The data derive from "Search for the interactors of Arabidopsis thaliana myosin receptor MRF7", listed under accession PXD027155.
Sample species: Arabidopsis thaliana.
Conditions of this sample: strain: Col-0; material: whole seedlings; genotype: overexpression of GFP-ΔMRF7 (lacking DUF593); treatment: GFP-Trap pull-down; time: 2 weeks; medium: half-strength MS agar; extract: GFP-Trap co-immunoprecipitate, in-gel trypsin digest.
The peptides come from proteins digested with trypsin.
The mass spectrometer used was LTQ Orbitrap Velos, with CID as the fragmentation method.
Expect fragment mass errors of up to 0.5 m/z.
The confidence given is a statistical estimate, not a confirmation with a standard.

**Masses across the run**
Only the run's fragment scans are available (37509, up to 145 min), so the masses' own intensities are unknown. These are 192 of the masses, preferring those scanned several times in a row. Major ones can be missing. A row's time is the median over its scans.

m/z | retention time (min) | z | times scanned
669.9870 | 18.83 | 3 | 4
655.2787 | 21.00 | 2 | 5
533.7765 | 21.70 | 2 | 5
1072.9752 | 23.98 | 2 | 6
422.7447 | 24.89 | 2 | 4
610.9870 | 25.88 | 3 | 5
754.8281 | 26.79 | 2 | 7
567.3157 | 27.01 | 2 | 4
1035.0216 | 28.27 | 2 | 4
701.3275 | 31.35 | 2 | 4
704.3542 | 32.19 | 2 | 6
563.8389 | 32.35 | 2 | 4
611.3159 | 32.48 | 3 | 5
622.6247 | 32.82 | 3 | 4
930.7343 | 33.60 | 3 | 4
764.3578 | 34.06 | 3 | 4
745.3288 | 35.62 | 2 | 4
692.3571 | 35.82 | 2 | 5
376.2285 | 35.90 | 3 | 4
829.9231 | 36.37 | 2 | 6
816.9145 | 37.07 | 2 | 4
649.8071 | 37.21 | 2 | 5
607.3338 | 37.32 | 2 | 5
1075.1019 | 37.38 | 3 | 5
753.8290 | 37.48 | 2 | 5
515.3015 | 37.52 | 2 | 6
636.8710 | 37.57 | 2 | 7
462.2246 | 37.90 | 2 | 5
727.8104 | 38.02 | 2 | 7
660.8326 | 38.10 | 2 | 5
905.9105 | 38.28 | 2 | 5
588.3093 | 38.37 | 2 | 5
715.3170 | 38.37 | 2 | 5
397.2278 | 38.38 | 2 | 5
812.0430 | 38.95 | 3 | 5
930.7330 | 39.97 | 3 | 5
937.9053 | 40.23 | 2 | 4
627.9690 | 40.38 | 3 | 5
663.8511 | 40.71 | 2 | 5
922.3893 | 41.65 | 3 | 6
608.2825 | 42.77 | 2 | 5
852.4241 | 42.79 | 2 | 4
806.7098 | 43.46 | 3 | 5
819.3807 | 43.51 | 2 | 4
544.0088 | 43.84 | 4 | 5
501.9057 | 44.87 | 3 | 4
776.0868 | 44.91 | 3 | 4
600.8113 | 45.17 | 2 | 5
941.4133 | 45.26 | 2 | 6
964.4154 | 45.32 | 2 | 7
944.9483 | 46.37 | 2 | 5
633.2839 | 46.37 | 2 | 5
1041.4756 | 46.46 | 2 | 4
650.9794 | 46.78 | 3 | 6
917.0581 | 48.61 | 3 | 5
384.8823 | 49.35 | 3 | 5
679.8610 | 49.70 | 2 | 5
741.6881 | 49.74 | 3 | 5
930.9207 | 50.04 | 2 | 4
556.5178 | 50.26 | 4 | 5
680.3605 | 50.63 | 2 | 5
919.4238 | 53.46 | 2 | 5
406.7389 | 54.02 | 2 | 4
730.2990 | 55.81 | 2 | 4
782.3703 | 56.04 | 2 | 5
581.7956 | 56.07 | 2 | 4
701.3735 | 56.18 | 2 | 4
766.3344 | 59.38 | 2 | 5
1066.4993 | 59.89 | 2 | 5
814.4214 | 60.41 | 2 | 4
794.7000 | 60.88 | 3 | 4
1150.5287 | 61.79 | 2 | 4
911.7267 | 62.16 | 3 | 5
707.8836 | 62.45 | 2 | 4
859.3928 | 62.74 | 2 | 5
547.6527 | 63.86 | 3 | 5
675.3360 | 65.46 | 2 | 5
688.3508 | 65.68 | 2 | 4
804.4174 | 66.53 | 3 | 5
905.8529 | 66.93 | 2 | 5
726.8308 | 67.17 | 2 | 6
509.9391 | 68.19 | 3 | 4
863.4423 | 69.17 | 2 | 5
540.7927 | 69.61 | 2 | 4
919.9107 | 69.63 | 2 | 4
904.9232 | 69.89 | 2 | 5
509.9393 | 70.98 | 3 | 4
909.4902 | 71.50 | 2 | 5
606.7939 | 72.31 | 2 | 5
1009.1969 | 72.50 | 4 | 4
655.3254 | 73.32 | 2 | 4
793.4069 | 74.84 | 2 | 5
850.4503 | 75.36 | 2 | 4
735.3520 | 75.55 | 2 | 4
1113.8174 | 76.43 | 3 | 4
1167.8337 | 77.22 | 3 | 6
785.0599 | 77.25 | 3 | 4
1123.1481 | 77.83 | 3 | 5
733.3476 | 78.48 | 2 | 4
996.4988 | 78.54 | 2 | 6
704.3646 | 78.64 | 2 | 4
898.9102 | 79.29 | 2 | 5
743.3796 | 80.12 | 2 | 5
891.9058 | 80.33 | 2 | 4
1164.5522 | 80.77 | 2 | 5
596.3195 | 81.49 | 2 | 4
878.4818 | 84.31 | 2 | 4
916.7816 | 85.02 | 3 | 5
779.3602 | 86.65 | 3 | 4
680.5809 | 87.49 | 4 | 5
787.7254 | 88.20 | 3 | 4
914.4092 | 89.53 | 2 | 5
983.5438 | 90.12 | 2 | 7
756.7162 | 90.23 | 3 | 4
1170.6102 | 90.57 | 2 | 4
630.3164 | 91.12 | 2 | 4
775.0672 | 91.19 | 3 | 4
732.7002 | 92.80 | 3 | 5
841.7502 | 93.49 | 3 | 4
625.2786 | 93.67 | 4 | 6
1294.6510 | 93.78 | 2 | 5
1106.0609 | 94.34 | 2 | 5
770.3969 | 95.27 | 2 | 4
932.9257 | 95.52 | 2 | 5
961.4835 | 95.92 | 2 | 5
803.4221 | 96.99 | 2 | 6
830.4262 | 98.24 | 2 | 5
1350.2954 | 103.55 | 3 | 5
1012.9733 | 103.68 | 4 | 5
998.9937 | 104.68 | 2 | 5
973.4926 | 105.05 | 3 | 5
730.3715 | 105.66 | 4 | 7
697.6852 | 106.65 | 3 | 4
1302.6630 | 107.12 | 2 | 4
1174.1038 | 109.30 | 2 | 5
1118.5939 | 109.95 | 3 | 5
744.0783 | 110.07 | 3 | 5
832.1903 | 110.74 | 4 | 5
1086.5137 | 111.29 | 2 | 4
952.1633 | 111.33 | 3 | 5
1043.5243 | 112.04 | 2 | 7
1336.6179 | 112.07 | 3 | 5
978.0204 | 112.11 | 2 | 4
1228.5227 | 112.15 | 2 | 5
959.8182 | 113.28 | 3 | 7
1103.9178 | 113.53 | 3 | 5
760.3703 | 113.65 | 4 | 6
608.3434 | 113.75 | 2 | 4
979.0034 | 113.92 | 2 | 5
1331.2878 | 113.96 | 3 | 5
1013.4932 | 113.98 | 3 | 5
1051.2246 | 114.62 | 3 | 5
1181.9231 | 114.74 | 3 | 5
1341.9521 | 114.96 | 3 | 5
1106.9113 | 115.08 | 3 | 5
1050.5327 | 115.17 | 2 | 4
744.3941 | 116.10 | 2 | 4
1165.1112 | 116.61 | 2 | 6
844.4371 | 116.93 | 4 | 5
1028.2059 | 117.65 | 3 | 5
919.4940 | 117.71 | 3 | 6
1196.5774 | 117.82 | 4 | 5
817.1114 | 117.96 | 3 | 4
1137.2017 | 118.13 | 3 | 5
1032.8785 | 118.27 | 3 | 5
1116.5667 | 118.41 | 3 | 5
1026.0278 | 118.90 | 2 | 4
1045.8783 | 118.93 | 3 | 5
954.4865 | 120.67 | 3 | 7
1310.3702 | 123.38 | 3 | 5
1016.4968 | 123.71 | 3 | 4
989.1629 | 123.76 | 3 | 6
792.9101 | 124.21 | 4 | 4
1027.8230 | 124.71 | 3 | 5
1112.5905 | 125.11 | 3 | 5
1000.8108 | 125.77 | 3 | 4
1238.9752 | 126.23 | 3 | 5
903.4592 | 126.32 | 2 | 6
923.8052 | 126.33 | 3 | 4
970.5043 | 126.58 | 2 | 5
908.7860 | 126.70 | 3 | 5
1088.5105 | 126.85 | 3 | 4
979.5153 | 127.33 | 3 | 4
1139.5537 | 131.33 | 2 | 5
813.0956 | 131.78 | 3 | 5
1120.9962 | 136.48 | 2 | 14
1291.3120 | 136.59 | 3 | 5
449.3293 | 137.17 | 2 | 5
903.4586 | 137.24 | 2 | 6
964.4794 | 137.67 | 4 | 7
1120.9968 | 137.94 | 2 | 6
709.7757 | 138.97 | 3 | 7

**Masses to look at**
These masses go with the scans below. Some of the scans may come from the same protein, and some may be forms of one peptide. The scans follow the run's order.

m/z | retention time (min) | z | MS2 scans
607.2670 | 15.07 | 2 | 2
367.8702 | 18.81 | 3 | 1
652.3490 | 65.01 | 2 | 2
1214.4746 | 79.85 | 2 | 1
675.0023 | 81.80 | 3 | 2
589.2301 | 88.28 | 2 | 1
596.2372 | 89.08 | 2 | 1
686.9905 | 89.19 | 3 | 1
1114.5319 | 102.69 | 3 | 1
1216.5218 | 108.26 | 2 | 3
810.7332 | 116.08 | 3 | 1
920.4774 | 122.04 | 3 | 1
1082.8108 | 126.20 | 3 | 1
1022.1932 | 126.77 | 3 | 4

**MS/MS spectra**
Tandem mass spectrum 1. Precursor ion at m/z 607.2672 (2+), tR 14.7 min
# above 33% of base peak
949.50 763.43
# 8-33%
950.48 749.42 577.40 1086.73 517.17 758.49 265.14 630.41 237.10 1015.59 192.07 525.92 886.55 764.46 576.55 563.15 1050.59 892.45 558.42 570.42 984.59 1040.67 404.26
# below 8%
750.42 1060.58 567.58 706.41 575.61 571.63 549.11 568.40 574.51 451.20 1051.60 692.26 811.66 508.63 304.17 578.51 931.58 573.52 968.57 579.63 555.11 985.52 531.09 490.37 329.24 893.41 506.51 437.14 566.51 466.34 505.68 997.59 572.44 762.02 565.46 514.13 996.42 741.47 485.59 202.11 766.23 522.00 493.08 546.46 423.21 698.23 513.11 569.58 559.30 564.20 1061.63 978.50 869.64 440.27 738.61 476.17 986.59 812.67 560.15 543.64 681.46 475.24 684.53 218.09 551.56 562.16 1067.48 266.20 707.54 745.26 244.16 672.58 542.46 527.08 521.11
Peaks accounted for: 490.37 [y4]; 577.40 [y5 +S]; 763.43 [y7 +GE]; 892.45 [y8 +E]; 949.50 [y9 +G]; 1050.59 [y10 +T]; 525.92 [y10++]; 265.14 [b2 +YT]; 451.20 [b4 +GE]; 996.42 [b9]; 1067.48 [b10 +A]; 329.24 [y3-H2O]; 304.17 [b3-H2O]; 978.50 [b9-H2O]; 237.10 [a2]; 423.21 [a4]; 578.51 [y5 isotope]; 764.46 [y7 isotope]; 893.41 [y8 isotope]; 950.48 [y9 isotope]; 1051.60 [y10 isotope]
Peptide call: YTGEGESE(me)EAK (confidence 55%) / YTGEGESEE(me)AK (confidence 20%) / YTGEGE(me)SEEAK (confidence 10%)
The fragments leave the site open.

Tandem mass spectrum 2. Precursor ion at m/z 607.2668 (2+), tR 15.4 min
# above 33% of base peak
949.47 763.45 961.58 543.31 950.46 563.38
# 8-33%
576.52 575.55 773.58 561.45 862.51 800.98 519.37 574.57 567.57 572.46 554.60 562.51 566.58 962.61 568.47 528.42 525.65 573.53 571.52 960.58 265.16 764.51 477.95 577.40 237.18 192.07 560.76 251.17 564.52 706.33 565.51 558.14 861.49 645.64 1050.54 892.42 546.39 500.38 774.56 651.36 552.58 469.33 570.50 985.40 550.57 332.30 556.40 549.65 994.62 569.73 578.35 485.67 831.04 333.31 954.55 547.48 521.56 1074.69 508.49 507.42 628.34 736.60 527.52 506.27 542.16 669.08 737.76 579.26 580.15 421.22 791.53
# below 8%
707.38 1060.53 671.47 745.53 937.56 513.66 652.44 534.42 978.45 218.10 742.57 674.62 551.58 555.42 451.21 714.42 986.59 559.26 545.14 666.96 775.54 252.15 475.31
Peaks accounted for: 218.10 [y2 +AK]; 563.38 [y5 +SEE]; 706.33 [y6 +E(me)]; 763.45 [y7 +G]; 892.42 [y8 +E]; 949.47 [y9 +G]; 475.31 [y9++]; 1050.54 [y10 +T]; 265.16 [b2 +YT]; 451.21 [b4 +GE]; 651.36 [b6 +GE(me)]; 745.53 [y7-H2O]; 978.45 [b9-H2O]; 237.18 [a2]; 564.52 [y5 isotope]; 764.51 [y7 isotope]; 950.46 [y9 isotope]
Peptide call: YTGEGE(me)SEEAK (confidence 50%) / YTGEGESE(me)EAK (confidence 20%) / YTGEGESEE(me)AK (confidence 20%)
The fragments leave the site open.

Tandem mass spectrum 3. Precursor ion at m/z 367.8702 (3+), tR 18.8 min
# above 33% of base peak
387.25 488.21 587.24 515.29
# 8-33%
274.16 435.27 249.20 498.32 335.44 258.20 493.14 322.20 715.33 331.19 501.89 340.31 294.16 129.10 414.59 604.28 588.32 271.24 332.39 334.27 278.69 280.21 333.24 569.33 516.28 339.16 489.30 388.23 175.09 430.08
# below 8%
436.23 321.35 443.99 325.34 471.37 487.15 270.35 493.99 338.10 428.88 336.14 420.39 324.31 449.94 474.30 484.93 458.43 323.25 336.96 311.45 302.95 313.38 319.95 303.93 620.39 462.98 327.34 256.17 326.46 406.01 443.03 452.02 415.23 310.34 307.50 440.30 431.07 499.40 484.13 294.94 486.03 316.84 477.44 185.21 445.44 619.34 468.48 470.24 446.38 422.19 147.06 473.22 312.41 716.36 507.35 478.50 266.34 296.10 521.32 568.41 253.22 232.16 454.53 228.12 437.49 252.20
Peaks accounted for: 175.09 [y1 +R]; 274.16 [y2 +V]; 488.21 [y4 +VD]; 587.24 [y5 +V]; 294.16 [y5++]; 387.25 [y7++ +GE]; 515.29 [b5]; 414.59 [b8++ +VVD]; 249.20 [b5-H2O++]; 258.20 [b2 or b5++]; 489.30 [y4 isotope]; 516.28 [b5 isotope]; 588.32 [y5 isotope]
Peptide call: KEAGEVVDVR (confidence 95%)

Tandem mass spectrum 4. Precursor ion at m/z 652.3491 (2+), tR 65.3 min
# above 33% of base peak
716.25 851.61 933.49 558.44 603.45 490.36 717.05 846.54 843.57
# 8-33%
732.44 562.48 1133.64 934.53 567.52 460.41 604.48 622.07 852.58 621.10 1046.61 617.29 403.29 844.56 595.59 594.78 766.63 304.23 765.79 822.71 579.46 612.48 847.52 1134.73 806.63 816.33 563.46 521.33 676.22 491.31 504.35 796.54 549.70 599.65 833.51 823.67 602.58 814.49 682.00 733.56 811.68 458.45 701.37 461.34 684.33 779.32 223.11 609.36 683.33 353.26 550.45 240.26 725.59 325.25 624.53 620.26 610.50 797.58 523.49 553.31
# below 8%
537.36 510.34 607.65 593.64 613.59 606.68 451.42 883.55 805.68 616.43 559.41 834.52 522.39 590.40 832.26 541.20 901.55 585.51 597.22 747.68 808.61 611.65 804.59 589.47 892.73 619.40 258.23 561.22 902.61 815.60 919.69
Peaks accounted for: 304.23 [y2 +ER]; 403.29 [y3 +V]; 490.36 [y4 +S]; 603.45 [y5 +L]; 732.44 [y6 +E]; 846.54 [y7 +N]; 933.49 [y8 +S]; 1046.61 [y9 +L]; 1133.64 [y10 +S]; 567.52 [y10++]; 258.23 [b3 +VAS]; 701.37 [b7]; 814.49 [b8 +L]; 901.55 [b9 +S]; 240.26 [b3-H2O]; 353.26 [b4-H2O]; 683.33 [b7-H2O]; 684.33 [b7-NH3]; 796.54 [b8-H2O]; 883.55 [b9-H2O]; 458.45 [b5 or y8-H2O++]; 491.31 [y4 isotope]; 604.48 [y5 isotope]; 733.56 [y6 isotope]; 815.60 [b8 isotope]; 847.52 [y7 isotope]; 934.53 [y8 isotope]; 1134.73 [y10 isotope]
Peptide call: VASLSNELSVER (confidence 99%)

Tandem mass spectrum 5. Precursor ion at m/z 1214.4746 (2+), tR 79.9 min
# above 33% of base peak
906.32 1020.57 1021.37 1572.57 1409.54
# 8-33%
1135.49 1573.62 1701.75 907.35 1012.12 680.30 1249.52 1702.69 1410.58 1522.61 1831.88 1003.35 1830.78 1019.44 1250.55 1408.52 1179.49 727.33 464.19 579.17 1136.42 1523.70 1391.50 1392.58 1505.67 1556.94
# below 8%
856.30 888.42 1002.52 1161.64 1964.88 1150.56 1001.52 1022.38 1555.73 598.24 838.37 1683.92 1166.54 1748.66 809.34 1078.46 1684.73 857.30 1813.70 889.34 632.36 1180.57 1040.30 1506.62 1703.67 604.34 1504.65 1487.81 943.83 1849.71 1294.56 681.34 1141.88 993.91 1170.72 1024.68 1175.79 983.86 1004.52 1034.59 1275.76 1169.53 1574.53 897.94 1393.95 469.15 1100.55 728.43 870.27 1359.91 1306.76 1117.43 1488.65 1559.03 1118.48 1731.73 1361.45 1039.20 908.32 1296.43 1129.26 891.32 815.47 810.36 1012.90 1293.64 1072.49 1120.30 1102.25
Peaks accounted for: 464.19 [y3 +EC(cam)R]; 579.17 [y4 +D]; 680.30 [y5 +T]; 809.34 [y6 +E]; 906.32 [y7 +P]; 1020.57 [y8 +N]; 1135.49 [y9 +D]; 1249.52 [y10 +N]; 1409.54 [y11 +C(cam)]; 1572.57 [y12 +Y]; 1701.75 [y13 +E]; 1830.78 [y14 +E]; 1078.46 [y17++ +DPL]; 1150.56 [y19++ +GS]; 598.24 [b7]; 727.33 [b8 +E]; 856.30 [b9 +E]; 1019.44 [b10 +Y]; 1179.49 [b11 +C(cam)]; 1293.64 [b12 +N]; 1408.52 [b13 +D]; 1522.61 [b14 +N]; 1748.66 [b16 +PE]; 1849.71 [b17 +T]; 1964.88 [b18 +D]; 888.42 [y7-H2O]; 1003.35 [y8-NH3]; 1117.43 [y9-H2O]; 1813.70 [y14-NH3]; 1012.12 [y16-H2O++]; 838.37 [b9-H2O]; 1001.52 [b10-H2O]; 1504.65 [b14-H2O]; 1505.67 [b14-NH3]; 1731.73 [b16-NH3]; 1391.50 [b13-NH3 or y11-H2O]; 681.34 [y5 isotope]; 728.43 [b8 isotope]; 810.36 [y6 isotope]; 857.30 [b9 isotope]; 907.35 [y7 isotope]; 1004.52 [y8-NH3 isotope]; 1021.37 [y8 isotope]; 1136.42 [y9 isotope]; 1180.57 [b11 isotope]; 1250.55 [y10 isotope]; 1410.58 [y11 isotope]; 1506.62 [b14-NH3 isotope]; 1523.70 [b14 isotope]; 1573.62 [y12 isotope]; 1702.69 [y13 isotope]; 1831.88 [y14 isotope]
Peptide call: AGGSDPLEEYC(cam)NDNPETDEC(cam)R (confidence 99%)

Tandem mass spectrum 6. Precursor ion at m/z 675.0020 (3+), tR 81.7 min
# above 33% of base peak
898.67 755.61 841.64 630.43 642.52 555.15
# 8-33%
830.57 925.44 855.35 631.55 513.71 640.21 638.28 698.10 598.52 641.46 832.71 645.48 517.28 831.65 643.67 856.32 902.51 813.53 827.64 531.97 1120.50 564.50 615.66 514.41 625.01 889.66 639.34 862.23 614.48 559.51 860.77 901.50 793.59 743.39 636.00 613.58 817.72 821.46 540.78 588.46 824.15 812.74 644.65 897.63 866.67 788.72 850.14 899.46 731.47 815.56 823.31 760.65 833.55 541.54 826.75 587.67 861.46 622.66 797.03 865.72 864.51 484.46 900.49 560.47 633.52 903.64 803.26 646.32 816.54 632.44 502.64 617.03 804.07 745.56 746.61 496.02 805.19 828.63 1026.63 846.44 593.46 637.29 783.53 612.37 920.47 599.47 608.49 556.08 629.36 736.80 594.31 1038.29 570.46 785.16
Peaks accounted for: 517.28 [y5]; 630.43 [y6 +L]; 743.39 [y7 +L]; 830.57 [y8 +S]; 484.46 [y9++ +H]; 598.52 [y11++ +DL]; 755.61 [y14++ +DAQ]; 841.64 [y16++ +GD]; 898.67 [y17++ +N]; 514.41 [b5]; 629.36 [b6 +D]; 889.66 [b17++ or y17-H2O++]
Peptide call: QVNGDDAQDLHSLLSSPAR (confidence 99%)

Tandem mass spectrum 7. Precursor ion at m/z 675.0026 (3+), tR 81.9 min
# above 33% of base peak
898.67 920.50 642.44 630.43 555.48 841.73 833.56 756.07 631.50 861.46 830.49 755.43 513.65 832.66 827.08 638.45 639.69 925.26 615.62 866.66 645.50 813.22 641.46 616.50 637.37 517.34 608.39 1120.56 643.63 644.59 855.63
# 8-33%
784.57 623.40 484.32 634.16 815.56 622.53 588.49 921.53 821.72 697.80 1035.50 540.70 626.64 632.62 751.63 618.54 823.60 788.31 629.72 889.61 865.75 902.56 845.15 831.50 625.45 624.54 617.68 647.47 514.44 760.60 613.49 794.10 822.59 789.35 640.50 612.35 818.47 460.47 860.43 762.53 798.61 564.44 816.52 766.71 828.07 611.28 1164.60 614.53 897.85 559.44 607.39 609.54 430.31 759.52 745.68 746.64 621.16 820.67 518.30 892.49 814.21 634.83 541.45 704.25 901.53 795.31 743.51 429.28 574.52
The same precursor as scan 6 and at about the same time. Recurring here: scan 6's y5, y6, y7, y8, y9++, y14++, y16++ and y17++.
Peaks accounted for: 430.31 [y4]; 517.34 [y5 +S]; 630.43 [y6 +L]; 743.51 [y7 +L]; 830.49 [y8 +S]; 484.32 [y9++ +H]; 755.43 [y14++]; 813.22 [y15++ +D]; 841.73 [y16++ +G]; 898.67 [y17++ +N]; 925.26 [b18++]; 611.28 [b6-H2O]; 612.35 [y6-H2O or b6-NH3]; 697.80 [y13++ or b13++]; 889.61 [b17++ or y17-H2O++]; 831.50 [y8 isotope]
Peptide call: QVNGDDAQDLHSLLSSPAR (confidence 99%)

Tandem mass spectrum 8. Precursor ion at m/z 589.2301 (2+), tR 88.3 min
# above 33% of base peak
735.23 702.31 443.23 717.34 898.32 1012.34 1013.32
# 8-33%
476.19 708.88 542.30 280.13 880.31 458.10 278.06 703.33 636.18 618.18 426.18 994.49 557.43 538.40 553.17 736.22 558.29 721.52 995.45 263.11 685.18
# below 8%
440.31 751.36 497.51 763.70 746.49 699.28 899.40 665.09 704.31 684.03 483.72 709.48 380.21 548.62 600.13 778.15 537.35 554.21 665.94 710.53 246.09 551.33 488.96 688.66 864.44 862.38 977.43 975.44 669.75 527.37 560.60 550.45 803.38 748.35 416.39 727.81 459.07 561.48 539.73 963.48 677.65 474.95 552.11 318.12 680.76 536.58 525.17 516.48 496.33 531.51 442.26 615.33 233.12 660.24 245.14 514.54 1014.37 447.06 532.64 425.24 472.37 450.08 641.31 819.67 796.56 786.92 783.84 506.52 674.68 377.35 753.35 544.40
Peaks accounted for: 280.13 [y2 +NF]; 443.23 [y3 +Y]; 542.30 [y4 +V]; 702.31 [y5 +C(cam)]; 803.38 [y6 +T]; 975.44 [y8 +DG]; 318.12 [b3 +SDD]; 476.19 [b5 +GT]; 636.18 [b6 +C(cam)]; 735.23 [b7 +V]; 898.32 [b8 +Y]; 1012.34 [b9 +N]; 263.11 [y2-NH3]; 426.18 [y3-NH3]; 685.18 [y5-NH3]; 458.10 [b5-H2O]; 618.18 [b6-H2O]; 717.34 [b7-H2O]; 880.31 [b8-H2O]; 459.07 [b5-H2O isotope]; 703.33 [y5 isotope]; 736.22 [b7 isotope]; 899.40 [b8 isotope]
Peptide call: SDDGTC(cam)VYNF (confidence 99%)

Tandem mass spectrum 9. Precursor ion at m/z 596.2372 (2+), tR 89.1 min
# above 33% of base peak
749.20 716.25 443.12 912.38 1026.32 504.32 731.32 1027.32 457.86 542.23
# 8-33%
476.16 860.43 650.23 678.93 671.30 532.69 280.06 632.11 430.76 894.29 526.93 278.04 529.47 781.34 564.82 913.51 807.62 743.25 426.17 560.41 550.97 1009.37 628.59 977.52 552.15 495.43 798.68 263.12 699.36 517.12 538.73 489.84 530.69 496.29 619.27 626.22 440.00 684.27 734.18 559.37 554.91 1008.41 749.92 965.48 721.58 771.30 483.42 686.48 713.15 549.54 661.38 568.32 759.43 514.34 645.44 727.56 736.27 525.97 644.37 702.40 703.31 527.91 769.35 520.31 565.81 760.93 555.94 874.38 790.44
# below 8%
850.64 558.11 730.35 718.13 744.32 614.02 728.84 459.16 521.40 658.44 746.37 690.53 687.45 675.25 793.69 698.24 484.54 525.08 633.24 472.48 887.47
Compared with scan 8, the neutral mass is about 14.01 Da heavier. Recurring here: scan 8's b5, y2, y3 and y4. Moved by the same mass: that scan's b6 to 650.23, b7 to 749.20, b8 to 912.38, b9 to 1026.32, y5 to 716.25.
Peaks accounted for: 280.06 [y2 +NF]; 443.12 [y3 +Y]; 542.23 [y4 +V]; 716.25 [y5 +C(pam)]; 874.38 [y7 +GT]; 476.16 [b5]; 650.23 [b6 +C(pam)]; 749.20 [b7 +V]; 912.38 [b8 +Y]; 1026.32 [b9 +N]; 698.24 [y5-H2O]; 632.11 [b6-H2O]; 894.29 [b8-H2O]; 633.24 [b6-H2O isotope]; 913.51 [b8 isotope]; 1027.32 [b9 isotope]
Peptide call: SDDGTC(pam)VYNF (confidence 75%)

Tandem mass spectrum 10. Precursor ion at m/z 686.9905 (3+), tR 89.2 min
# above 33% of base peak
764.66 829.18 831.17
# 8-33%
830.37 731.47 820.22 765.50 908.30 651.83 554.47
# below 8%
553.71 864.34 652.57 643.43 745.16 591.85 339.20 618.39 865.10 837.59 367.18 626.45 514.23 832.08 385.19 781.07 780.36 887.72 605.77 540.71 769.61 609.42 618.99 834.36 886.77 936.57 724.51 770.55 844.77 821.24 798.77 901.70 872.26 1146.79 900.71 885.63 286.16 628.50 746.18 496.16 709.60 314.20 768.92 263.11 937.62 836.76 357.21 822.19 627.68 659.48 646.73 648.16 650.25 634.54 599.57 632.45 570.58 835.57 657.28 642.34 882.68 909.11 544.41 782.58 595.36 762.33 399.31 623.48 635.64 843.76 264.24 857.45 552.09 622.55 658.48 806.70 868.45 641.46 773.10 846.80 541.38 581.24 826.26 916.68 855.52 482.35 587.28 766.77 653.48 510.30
Peaks accounted for: 595.36 [y4]; 837.59 [y6 +LE]; 936.57 [y7 +V]; 764.66 [y12++]; 829.18 [y13++ +E]; 908.30 [y15++ +SA]; 937.62 [y7 isotope]
Peptide call: EDSAEYEEGIVLEEYRK (confidence 95%)

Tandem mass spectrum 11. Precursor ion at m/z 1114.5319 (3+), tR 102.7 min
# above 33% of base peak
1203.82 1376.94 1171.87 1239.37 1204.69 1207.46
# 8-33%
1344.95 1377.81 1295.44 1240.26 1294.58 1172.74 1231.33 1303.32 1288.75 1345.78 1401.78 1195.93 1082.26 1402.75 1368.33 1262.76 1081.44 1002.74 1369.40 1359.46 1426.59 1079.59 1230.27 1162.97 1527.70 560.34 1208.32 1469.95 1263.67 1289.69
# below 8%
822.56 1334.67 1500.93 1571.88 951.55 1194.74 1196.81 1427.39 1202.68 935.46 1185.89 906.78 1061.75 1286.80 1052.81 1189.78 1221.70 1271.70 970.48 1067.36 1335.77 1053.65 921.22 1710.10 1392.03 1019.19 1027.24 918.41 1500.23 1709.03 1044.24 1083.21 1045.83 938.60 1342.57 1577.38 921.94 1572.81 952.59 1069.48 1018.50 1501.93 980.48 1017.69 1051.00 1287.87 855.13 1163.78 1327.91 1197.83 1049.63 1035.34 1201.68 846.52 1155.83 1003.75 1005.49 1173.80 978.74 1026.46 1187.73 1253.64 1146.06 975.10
Peaks accounted for: 560.34 [y5]; 822.56 [y7 +YV]; 951.55 [y8 +E]; 1201.68 [y10 +SY]; 1288.75 [y11 +S]; 1401.78 [y12 +L]; 1571.88 [y14 +AV]; 855.13 [y15++ +H]; 1002.74 [y18++ +GTH]; 1081.44 [y20++ +GT]; 1203.82 [y22++ +PM(ox)]; 1239.37 [y23++ +A]; 1303.32 [y24++ +Q]; 1376.94 [y25++ +F]; 1426.59 [y26++ +V]; 1469.95 [y27++ +S]; 935.46 [b9]; 970.48 [b19++]; 1195.93 [b23++]; 1230.27 [y23-H2O++]; 1294.58 [y24-NH3++ or y24-H2O++]; 952.59 [y8 isotope]; 1289.69 [y11 isotope]; 1402.75 [y12 isotope]; 1572.81 [y14 isotope]
Peptide call: GMVDSVFQAPM(ox)GTGTHHAVLSSYEYVSQGLR as its M+1 isotope (confidence 35%) / GMVDSVFQ(deam)APM(ox)GTGTHHAVLSSYEYVSQGLR (confidence 10%)
Either deamidation, or the instrument picked a heavier isotope.

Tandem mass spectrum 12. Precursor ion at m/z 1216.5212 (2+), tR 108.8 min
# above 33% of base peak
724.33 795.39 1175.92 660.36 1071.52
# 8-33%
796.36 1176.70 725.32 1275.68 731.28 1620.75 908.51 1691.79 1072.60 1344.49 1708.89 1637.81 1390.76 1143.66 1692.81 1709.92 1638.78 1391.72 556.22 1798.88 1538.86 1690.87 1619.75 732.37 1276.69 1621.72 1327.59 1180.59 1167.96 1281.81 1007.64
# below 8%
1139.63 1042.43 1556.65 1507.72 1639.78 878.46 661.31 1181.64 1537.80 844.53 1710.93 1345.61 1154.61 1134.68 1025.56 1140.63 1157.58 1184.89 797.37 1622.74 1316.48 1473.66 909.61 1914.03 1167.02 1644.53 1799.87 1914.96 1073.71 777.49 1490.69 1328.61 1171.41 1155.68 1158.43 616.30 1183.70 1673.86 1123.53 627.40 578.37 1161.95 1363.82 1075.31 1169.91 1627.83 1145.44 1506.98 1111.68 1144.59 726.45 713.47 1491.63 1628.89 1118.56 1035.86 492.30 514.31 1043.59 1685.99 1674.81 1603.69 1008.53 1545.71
Peaks accounted for: 556.22 [y4]; 627.40 [y5 +A]; 724.33 [y6 +P]; 795.39 [y7 +A]; 908.51 [y8 +I]; 1071.52 [y9 +Y]; 1275.68 [y11 +GF]; 1390.76 [y12 +D]; 1798.88 [y15 +NM(diox)M]; 1042.43 [b8]; 1157.58 [b9 +D]; 1637.81 [b13]; 1708.89 [b14 +A]; 777.49 [y7-H2O]; 1143.66 [y19-H2O++]; 616.30 [b5-H2O]; 731.28 [b6-NH3]; 1025.56 [b8-NH3]; 1344.49 [b11-NH3]; 1507.72 [b12-NH3]; 1619.75 [b13-H2O]; 1620.75 [b13-NH3]; 1690.87 [b14-H2O]; 1691.79 [b14-NH3]; 725.32 [y6 isotope]; 732.37 [b6-NH3 isotope]; 796.36 [y7 isotope]; 909.61 [y8 isotope]; 1043.59 [b8 isotope]; 1072.60 [y9 isotope]; 1158.43 [b9 isotope]; 1276.69 [y11 isotope]; 1345.61 [b11-NH3 isotope]; 1391.72 [y12 isotope]; 1621.72 [b13-NH3 isotope]; 1638.78 [b13 isotope]; 1692.81 [b14-NH3 isotope]; 1709.92 [b14 isotope]; 1799.87 [y15 isotope]
Peptide call: QYNLDNM(diox)MDGFYIAPAFM(ox)DK (confidence 45%) / QYNLDNMM(diox)DGFYIAPAFM(ox)DK (confidence 45%)
The fragments leave the site open.

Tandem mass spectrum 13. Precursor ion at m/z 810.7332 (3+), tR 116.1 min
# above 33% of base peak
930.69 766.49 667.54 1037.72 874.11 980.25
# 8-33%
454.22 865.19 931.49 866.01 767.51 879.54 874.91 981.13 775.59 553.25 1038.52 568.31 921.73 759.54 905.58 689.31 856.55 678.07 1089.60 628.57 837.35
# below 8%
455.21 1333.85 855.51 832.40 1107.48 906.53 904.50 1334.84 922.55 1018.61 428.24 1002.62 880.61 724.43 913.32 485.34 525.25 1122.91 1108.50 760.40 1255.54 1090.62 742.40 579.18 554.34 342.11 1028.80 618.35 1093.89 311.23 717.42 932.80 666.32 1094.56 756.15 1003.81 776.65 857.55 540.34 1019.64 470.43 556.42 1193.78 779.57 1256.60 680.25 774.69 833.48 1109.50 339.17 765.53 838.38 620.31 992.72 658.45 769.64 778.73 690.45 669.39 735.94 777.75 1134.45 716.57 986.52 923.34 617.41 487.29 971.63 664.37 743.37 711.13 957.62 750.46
Peaks accounted for: 485.34 [y5]; 1255.54 [y11]; 628.57 [y11++]; 678.07 [y12++ +V]; 759.54 [y13++ +Y]; 874.11 [y15++ +QT]; 930.69 [y16++ +I]; 980.25 [y17++ +V]; 1037.72 [y18++ +D]; 913.32 [b9]; 865.19 [y15-H2O++]; 921.73 [y16-H2O++]; 339.17 [b4-H2O]; 454.22 [b5-H2O]; 553.25 [b6-H2O]; 455.21 [b5-H2O isotope]; 554.34 [b6-H2O isotope]; 1256.60 [y11 isotope]
Peptide call: EGGLDVIQTYVFWNGHEPSPGK (confidence 99%)

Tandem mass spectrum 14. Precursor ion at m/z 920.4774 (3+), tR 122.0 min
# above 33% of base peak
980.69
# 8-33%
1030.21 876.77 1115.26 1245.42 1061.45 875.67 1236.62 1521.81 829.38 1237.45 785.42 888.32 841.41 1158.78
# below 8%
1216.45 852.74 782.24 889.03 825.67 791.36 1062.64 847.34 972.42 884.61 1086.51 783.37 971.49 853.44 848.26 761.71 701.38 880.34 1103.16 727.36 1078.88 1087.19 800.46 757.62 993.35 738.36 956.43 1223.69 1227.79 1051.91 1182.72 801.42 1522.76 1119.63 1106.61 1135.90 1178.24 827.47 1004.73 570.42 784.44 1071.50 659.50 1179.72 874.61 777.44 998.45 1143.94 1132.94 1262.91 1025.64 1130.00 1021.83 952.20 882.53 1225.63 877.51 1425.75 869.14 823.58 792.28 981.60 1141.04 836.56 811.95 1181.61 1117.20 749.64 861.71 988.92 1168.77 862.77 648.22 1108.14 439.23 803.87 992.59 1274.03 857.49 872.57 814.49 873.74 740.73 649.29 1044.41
Peaks accounted for: 841.41 [y7]; 956.43 [y8 +D]; 1182.72 [y10 +LL]; 1521.81 [y13 +PEI]; 875.67 [y15++ +VE]; 980.69 [y17++ +PI]; 1030.21 [y18++ +V]; 1115.26 [y20++ +GL]; 1158.78 [y21++ +S]; 701.38 [b7]; 800.46 [b8 +V]; 1522.76 [y13 isotope]
Peptide call: ISQDSGLVPIVEPEILLDGEHDIDR (confidence 99%)

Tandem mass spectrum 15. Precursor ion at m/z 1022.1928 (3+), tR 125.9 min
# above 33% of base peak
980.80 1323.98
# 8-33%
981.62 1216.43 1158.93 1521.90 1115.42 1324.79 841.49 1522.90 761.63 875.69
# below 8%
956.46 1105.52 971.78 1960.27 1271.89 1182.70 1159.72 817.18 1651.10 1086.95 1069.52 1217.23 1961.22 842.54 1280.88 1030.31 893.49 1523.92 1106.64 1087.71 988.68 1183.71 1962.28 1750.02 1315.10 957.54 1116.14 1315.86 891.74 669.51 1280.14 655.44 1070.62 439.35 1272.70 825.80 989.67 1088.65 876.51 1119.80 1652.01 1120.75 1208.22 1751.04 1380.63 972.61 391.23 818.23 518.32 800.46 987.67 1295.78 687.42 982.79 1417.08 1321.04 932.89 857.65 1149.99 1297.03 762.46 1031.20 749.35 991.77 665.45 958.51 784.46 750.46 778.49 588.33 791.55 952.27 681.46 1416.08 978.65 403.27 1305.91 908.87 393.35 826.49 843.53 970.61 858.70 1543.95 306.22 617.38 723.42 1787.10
Relative to scan 14, this peptide measures about 305.15 Da heavier. Recurring here: scan 14's y8, y10, y13, y15++, y17++, y18++, y20++ and y21++. Moved by the same mass: scan 14's b8 to 1105.52 (b11 here).
Peaks accounted for: 655.44 [y5]; 841.49 [y7 +GE]; 956.46 [y8 +D]; 1069.52 [y9 +L]; 1182.70 [y10 +L]; 1521.90 [y13 +PEI]; 761.63 [y13++]; 1651.10 [y14 +E]; 1750.02 [y15 +V]; 875.69 [y15++]; 1960.27 [y17 +PI]; 980.80 [y17++]; 1030.31 [y18++ +V]; 1086.95 [y19++ +L]; 1115.42 [y20++ +G]; 1158.93 [y21++ +S]; 1216.43 [y22++ +D]; 1280.14 [y23++ +Q]; 1323.98 [y24++ +S]; 893.49 [b9]; 1105.52 [b11 +LV]; 817.18 [y14-H2O++]; 971.78 [y17-H2O++]; 988.68 [b10-H2O]; 842.54 [y7 isotope]; 957.54 [y8 isotope]; 989.67 [b10-H2O isotope]; 1070.62 [y9 isotope]; 1106.64 [b11 isotope]; 1183.71 [y10 isotope]; 1522.90 [y13 isotope]; 1652.01 [y14 isotope]; 1751.04 [y15 isotope]; 1961.22 [y17 isotope]
Peptide call: YAAISQDSGLVPIVEPEILLDGEHDIDR (confidence 99%)

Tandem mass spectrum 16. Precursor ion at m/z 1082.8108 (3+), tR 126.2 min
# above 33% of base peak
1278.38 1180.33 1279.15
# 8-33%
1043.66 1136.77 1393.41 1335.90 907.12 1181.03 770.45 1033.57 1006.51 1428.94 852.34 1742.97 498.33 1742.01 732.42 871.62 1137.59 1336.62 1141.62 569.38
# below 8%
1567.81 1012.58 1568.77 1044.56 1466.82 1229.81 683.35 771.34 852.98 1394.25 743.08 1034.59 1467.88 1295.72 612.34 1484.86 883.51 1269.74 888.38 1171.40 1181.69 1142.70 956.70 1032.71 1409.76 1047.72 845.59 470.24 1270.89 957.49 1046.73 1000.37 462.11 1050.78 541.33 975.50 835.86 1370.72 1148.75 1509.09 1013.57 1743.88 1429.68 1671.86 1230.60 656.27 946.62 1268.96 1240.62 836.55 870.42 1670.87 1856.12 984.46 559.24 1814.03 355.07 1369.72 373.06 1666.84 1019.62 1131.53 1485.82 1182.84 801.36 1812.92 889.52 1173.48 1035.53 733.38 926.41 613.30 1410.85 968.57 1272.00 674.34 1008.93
Peaks accounted for: 470.24 [y4]; 541.33 [y5 +A]; 612.34 [y6 +A]; 683.35 [y7 +A]; 770.45 [y8 +S]; 883.51 [y9 +L]; 1012.58 [y10 +E]; 1141.62 [y11 +E]; 1240.62 [y12 +V]; 1369.72 [y13 +E]; 1484.86 [y14 +D]; 1670.87 [y15 +W]; 835.86 [y15++]; 1742.01 [y16 +A]; 871.62 [y16++]; 1812.92 [y17 +A]; 907.12 [y17++]; 956.70 [y18++ +V]; 1043.66 [y19++ +C(pam)]; 1136.77 [y21++ +GE]; 1180.33 [y22++ +S]; 1229.81 [y23++ +V]; 1278.38 [y24++ +P]; 1335.90 [y25++ +D]; 1393.41 [y26++ +D]; 1428.94 [y27++ +A]; 1006.51 [y28+++ +C(cam)]; 888.38 [b8]; 975.50 [b9 +S]; 1466.82 [y14-H2O]; 559.24 [b5-H2O]; 674.34 [b6-H2O]; 870.42 [b8-H2O]; 613.30 [y6 isotope]; 889.52 [b8 isotope]; 1013.57 [y10 isotope]; 1142.70 [y11 isotope]; 1467.88 [y14-H2O isotope]; 1485.82 [y14 isotope]; 1671.86 [y15 isotope]; 1742.97 [y16 isotope]; 1814.03 [y17 isotope]
Peptide call: ETC(cam)ADDPVSGEC(pam)VAAWDEVEELSAAASHAR (confidence 85%)

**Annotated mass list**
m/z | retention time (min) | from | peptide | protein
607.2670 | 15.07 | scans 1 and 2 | YTGEGESE(me)EAK (site uncertain) | FBA2 (or a close relative)
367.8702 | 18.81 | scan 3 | KEAGEVVDVR | NUCL1 (or a close relative)
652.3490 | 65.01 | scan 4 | VASLSNELSVER | GrpE protein homolog (Q9XQC7)
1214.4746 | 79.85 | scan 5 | AGGSDPLEEYC(cam)NDNPETDEC(cam)R | CP12-1
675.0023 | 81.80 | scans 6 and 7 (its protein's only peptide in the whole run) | QVNGDDAQDLHSLLSSPAR | At1g60420 (rests on one peptide)
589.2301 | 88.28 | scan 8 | SDDGTC(cam)VYNF | RCA
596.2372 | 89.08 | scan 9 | SDDGTC(pam)VYNF (uncertain) | RCA, if the peptide is right
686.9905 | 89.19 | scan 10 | EDSAEYEEGIVLEEYRK | GrpE protein homolog (Q9XQC7)
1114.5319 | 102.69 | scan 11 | GMVDSVFQAPM(ox)GTGTHHAVLSSYEYVSQGLR as its M+1 isotope (only a guess) | RCA, if the peptide is right
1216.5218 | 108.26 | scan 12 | QYNLDNM(diox)MDGFYIAPAFM(ox)DK (site uncertain) | RCA
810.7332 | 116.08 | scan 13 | EGGLDVIQTYVFWNGHEPSPGK | BGAL1
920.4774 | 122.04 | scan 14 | ISQDSGLVPIVEPEILLDGEHDIDR | FBA2
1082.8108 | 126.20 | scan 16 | ETC(cam)ADDPVSGEC(pam)VAAWDEVEELSAAASHAR | CP12-1
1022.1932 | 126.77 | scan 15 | YAAISQDSGLVPIVEPEILLDGEHDIDR | FBA2

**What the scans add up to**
- Scans 1, 2, 14 and 15: 3 peptides of Fructose-bisphosphate aldolase 2, chloroplastic (FBA2, Q944G9). These scans cover residues 211-238 and 378-388 of its 398 residues. 1 of the peptides could also come from a close relative.
- Scans 4 and 10: 2 peptides of GrpE protein homolog (EMB1241, Q9XQC7). These scans cover residues 152-163 and 264-280 of its 326 residues.
- Scans 5 and 16: 2 peptides of Calvin cycle protein CP12-1, chloroplastic (CP12-1, O22914). These scans cover residues 66-95 and 100-120 of its 124 residues.
- Scans 8 and 12: 2 peptides of Ribulose bisphosphate carboxylase/oxygenase activase, chloroplastic (RCA, P10896). These scans cover residues 121-140 and 465-474 of its 474 residues. Scans 9 and 11 may belong here too.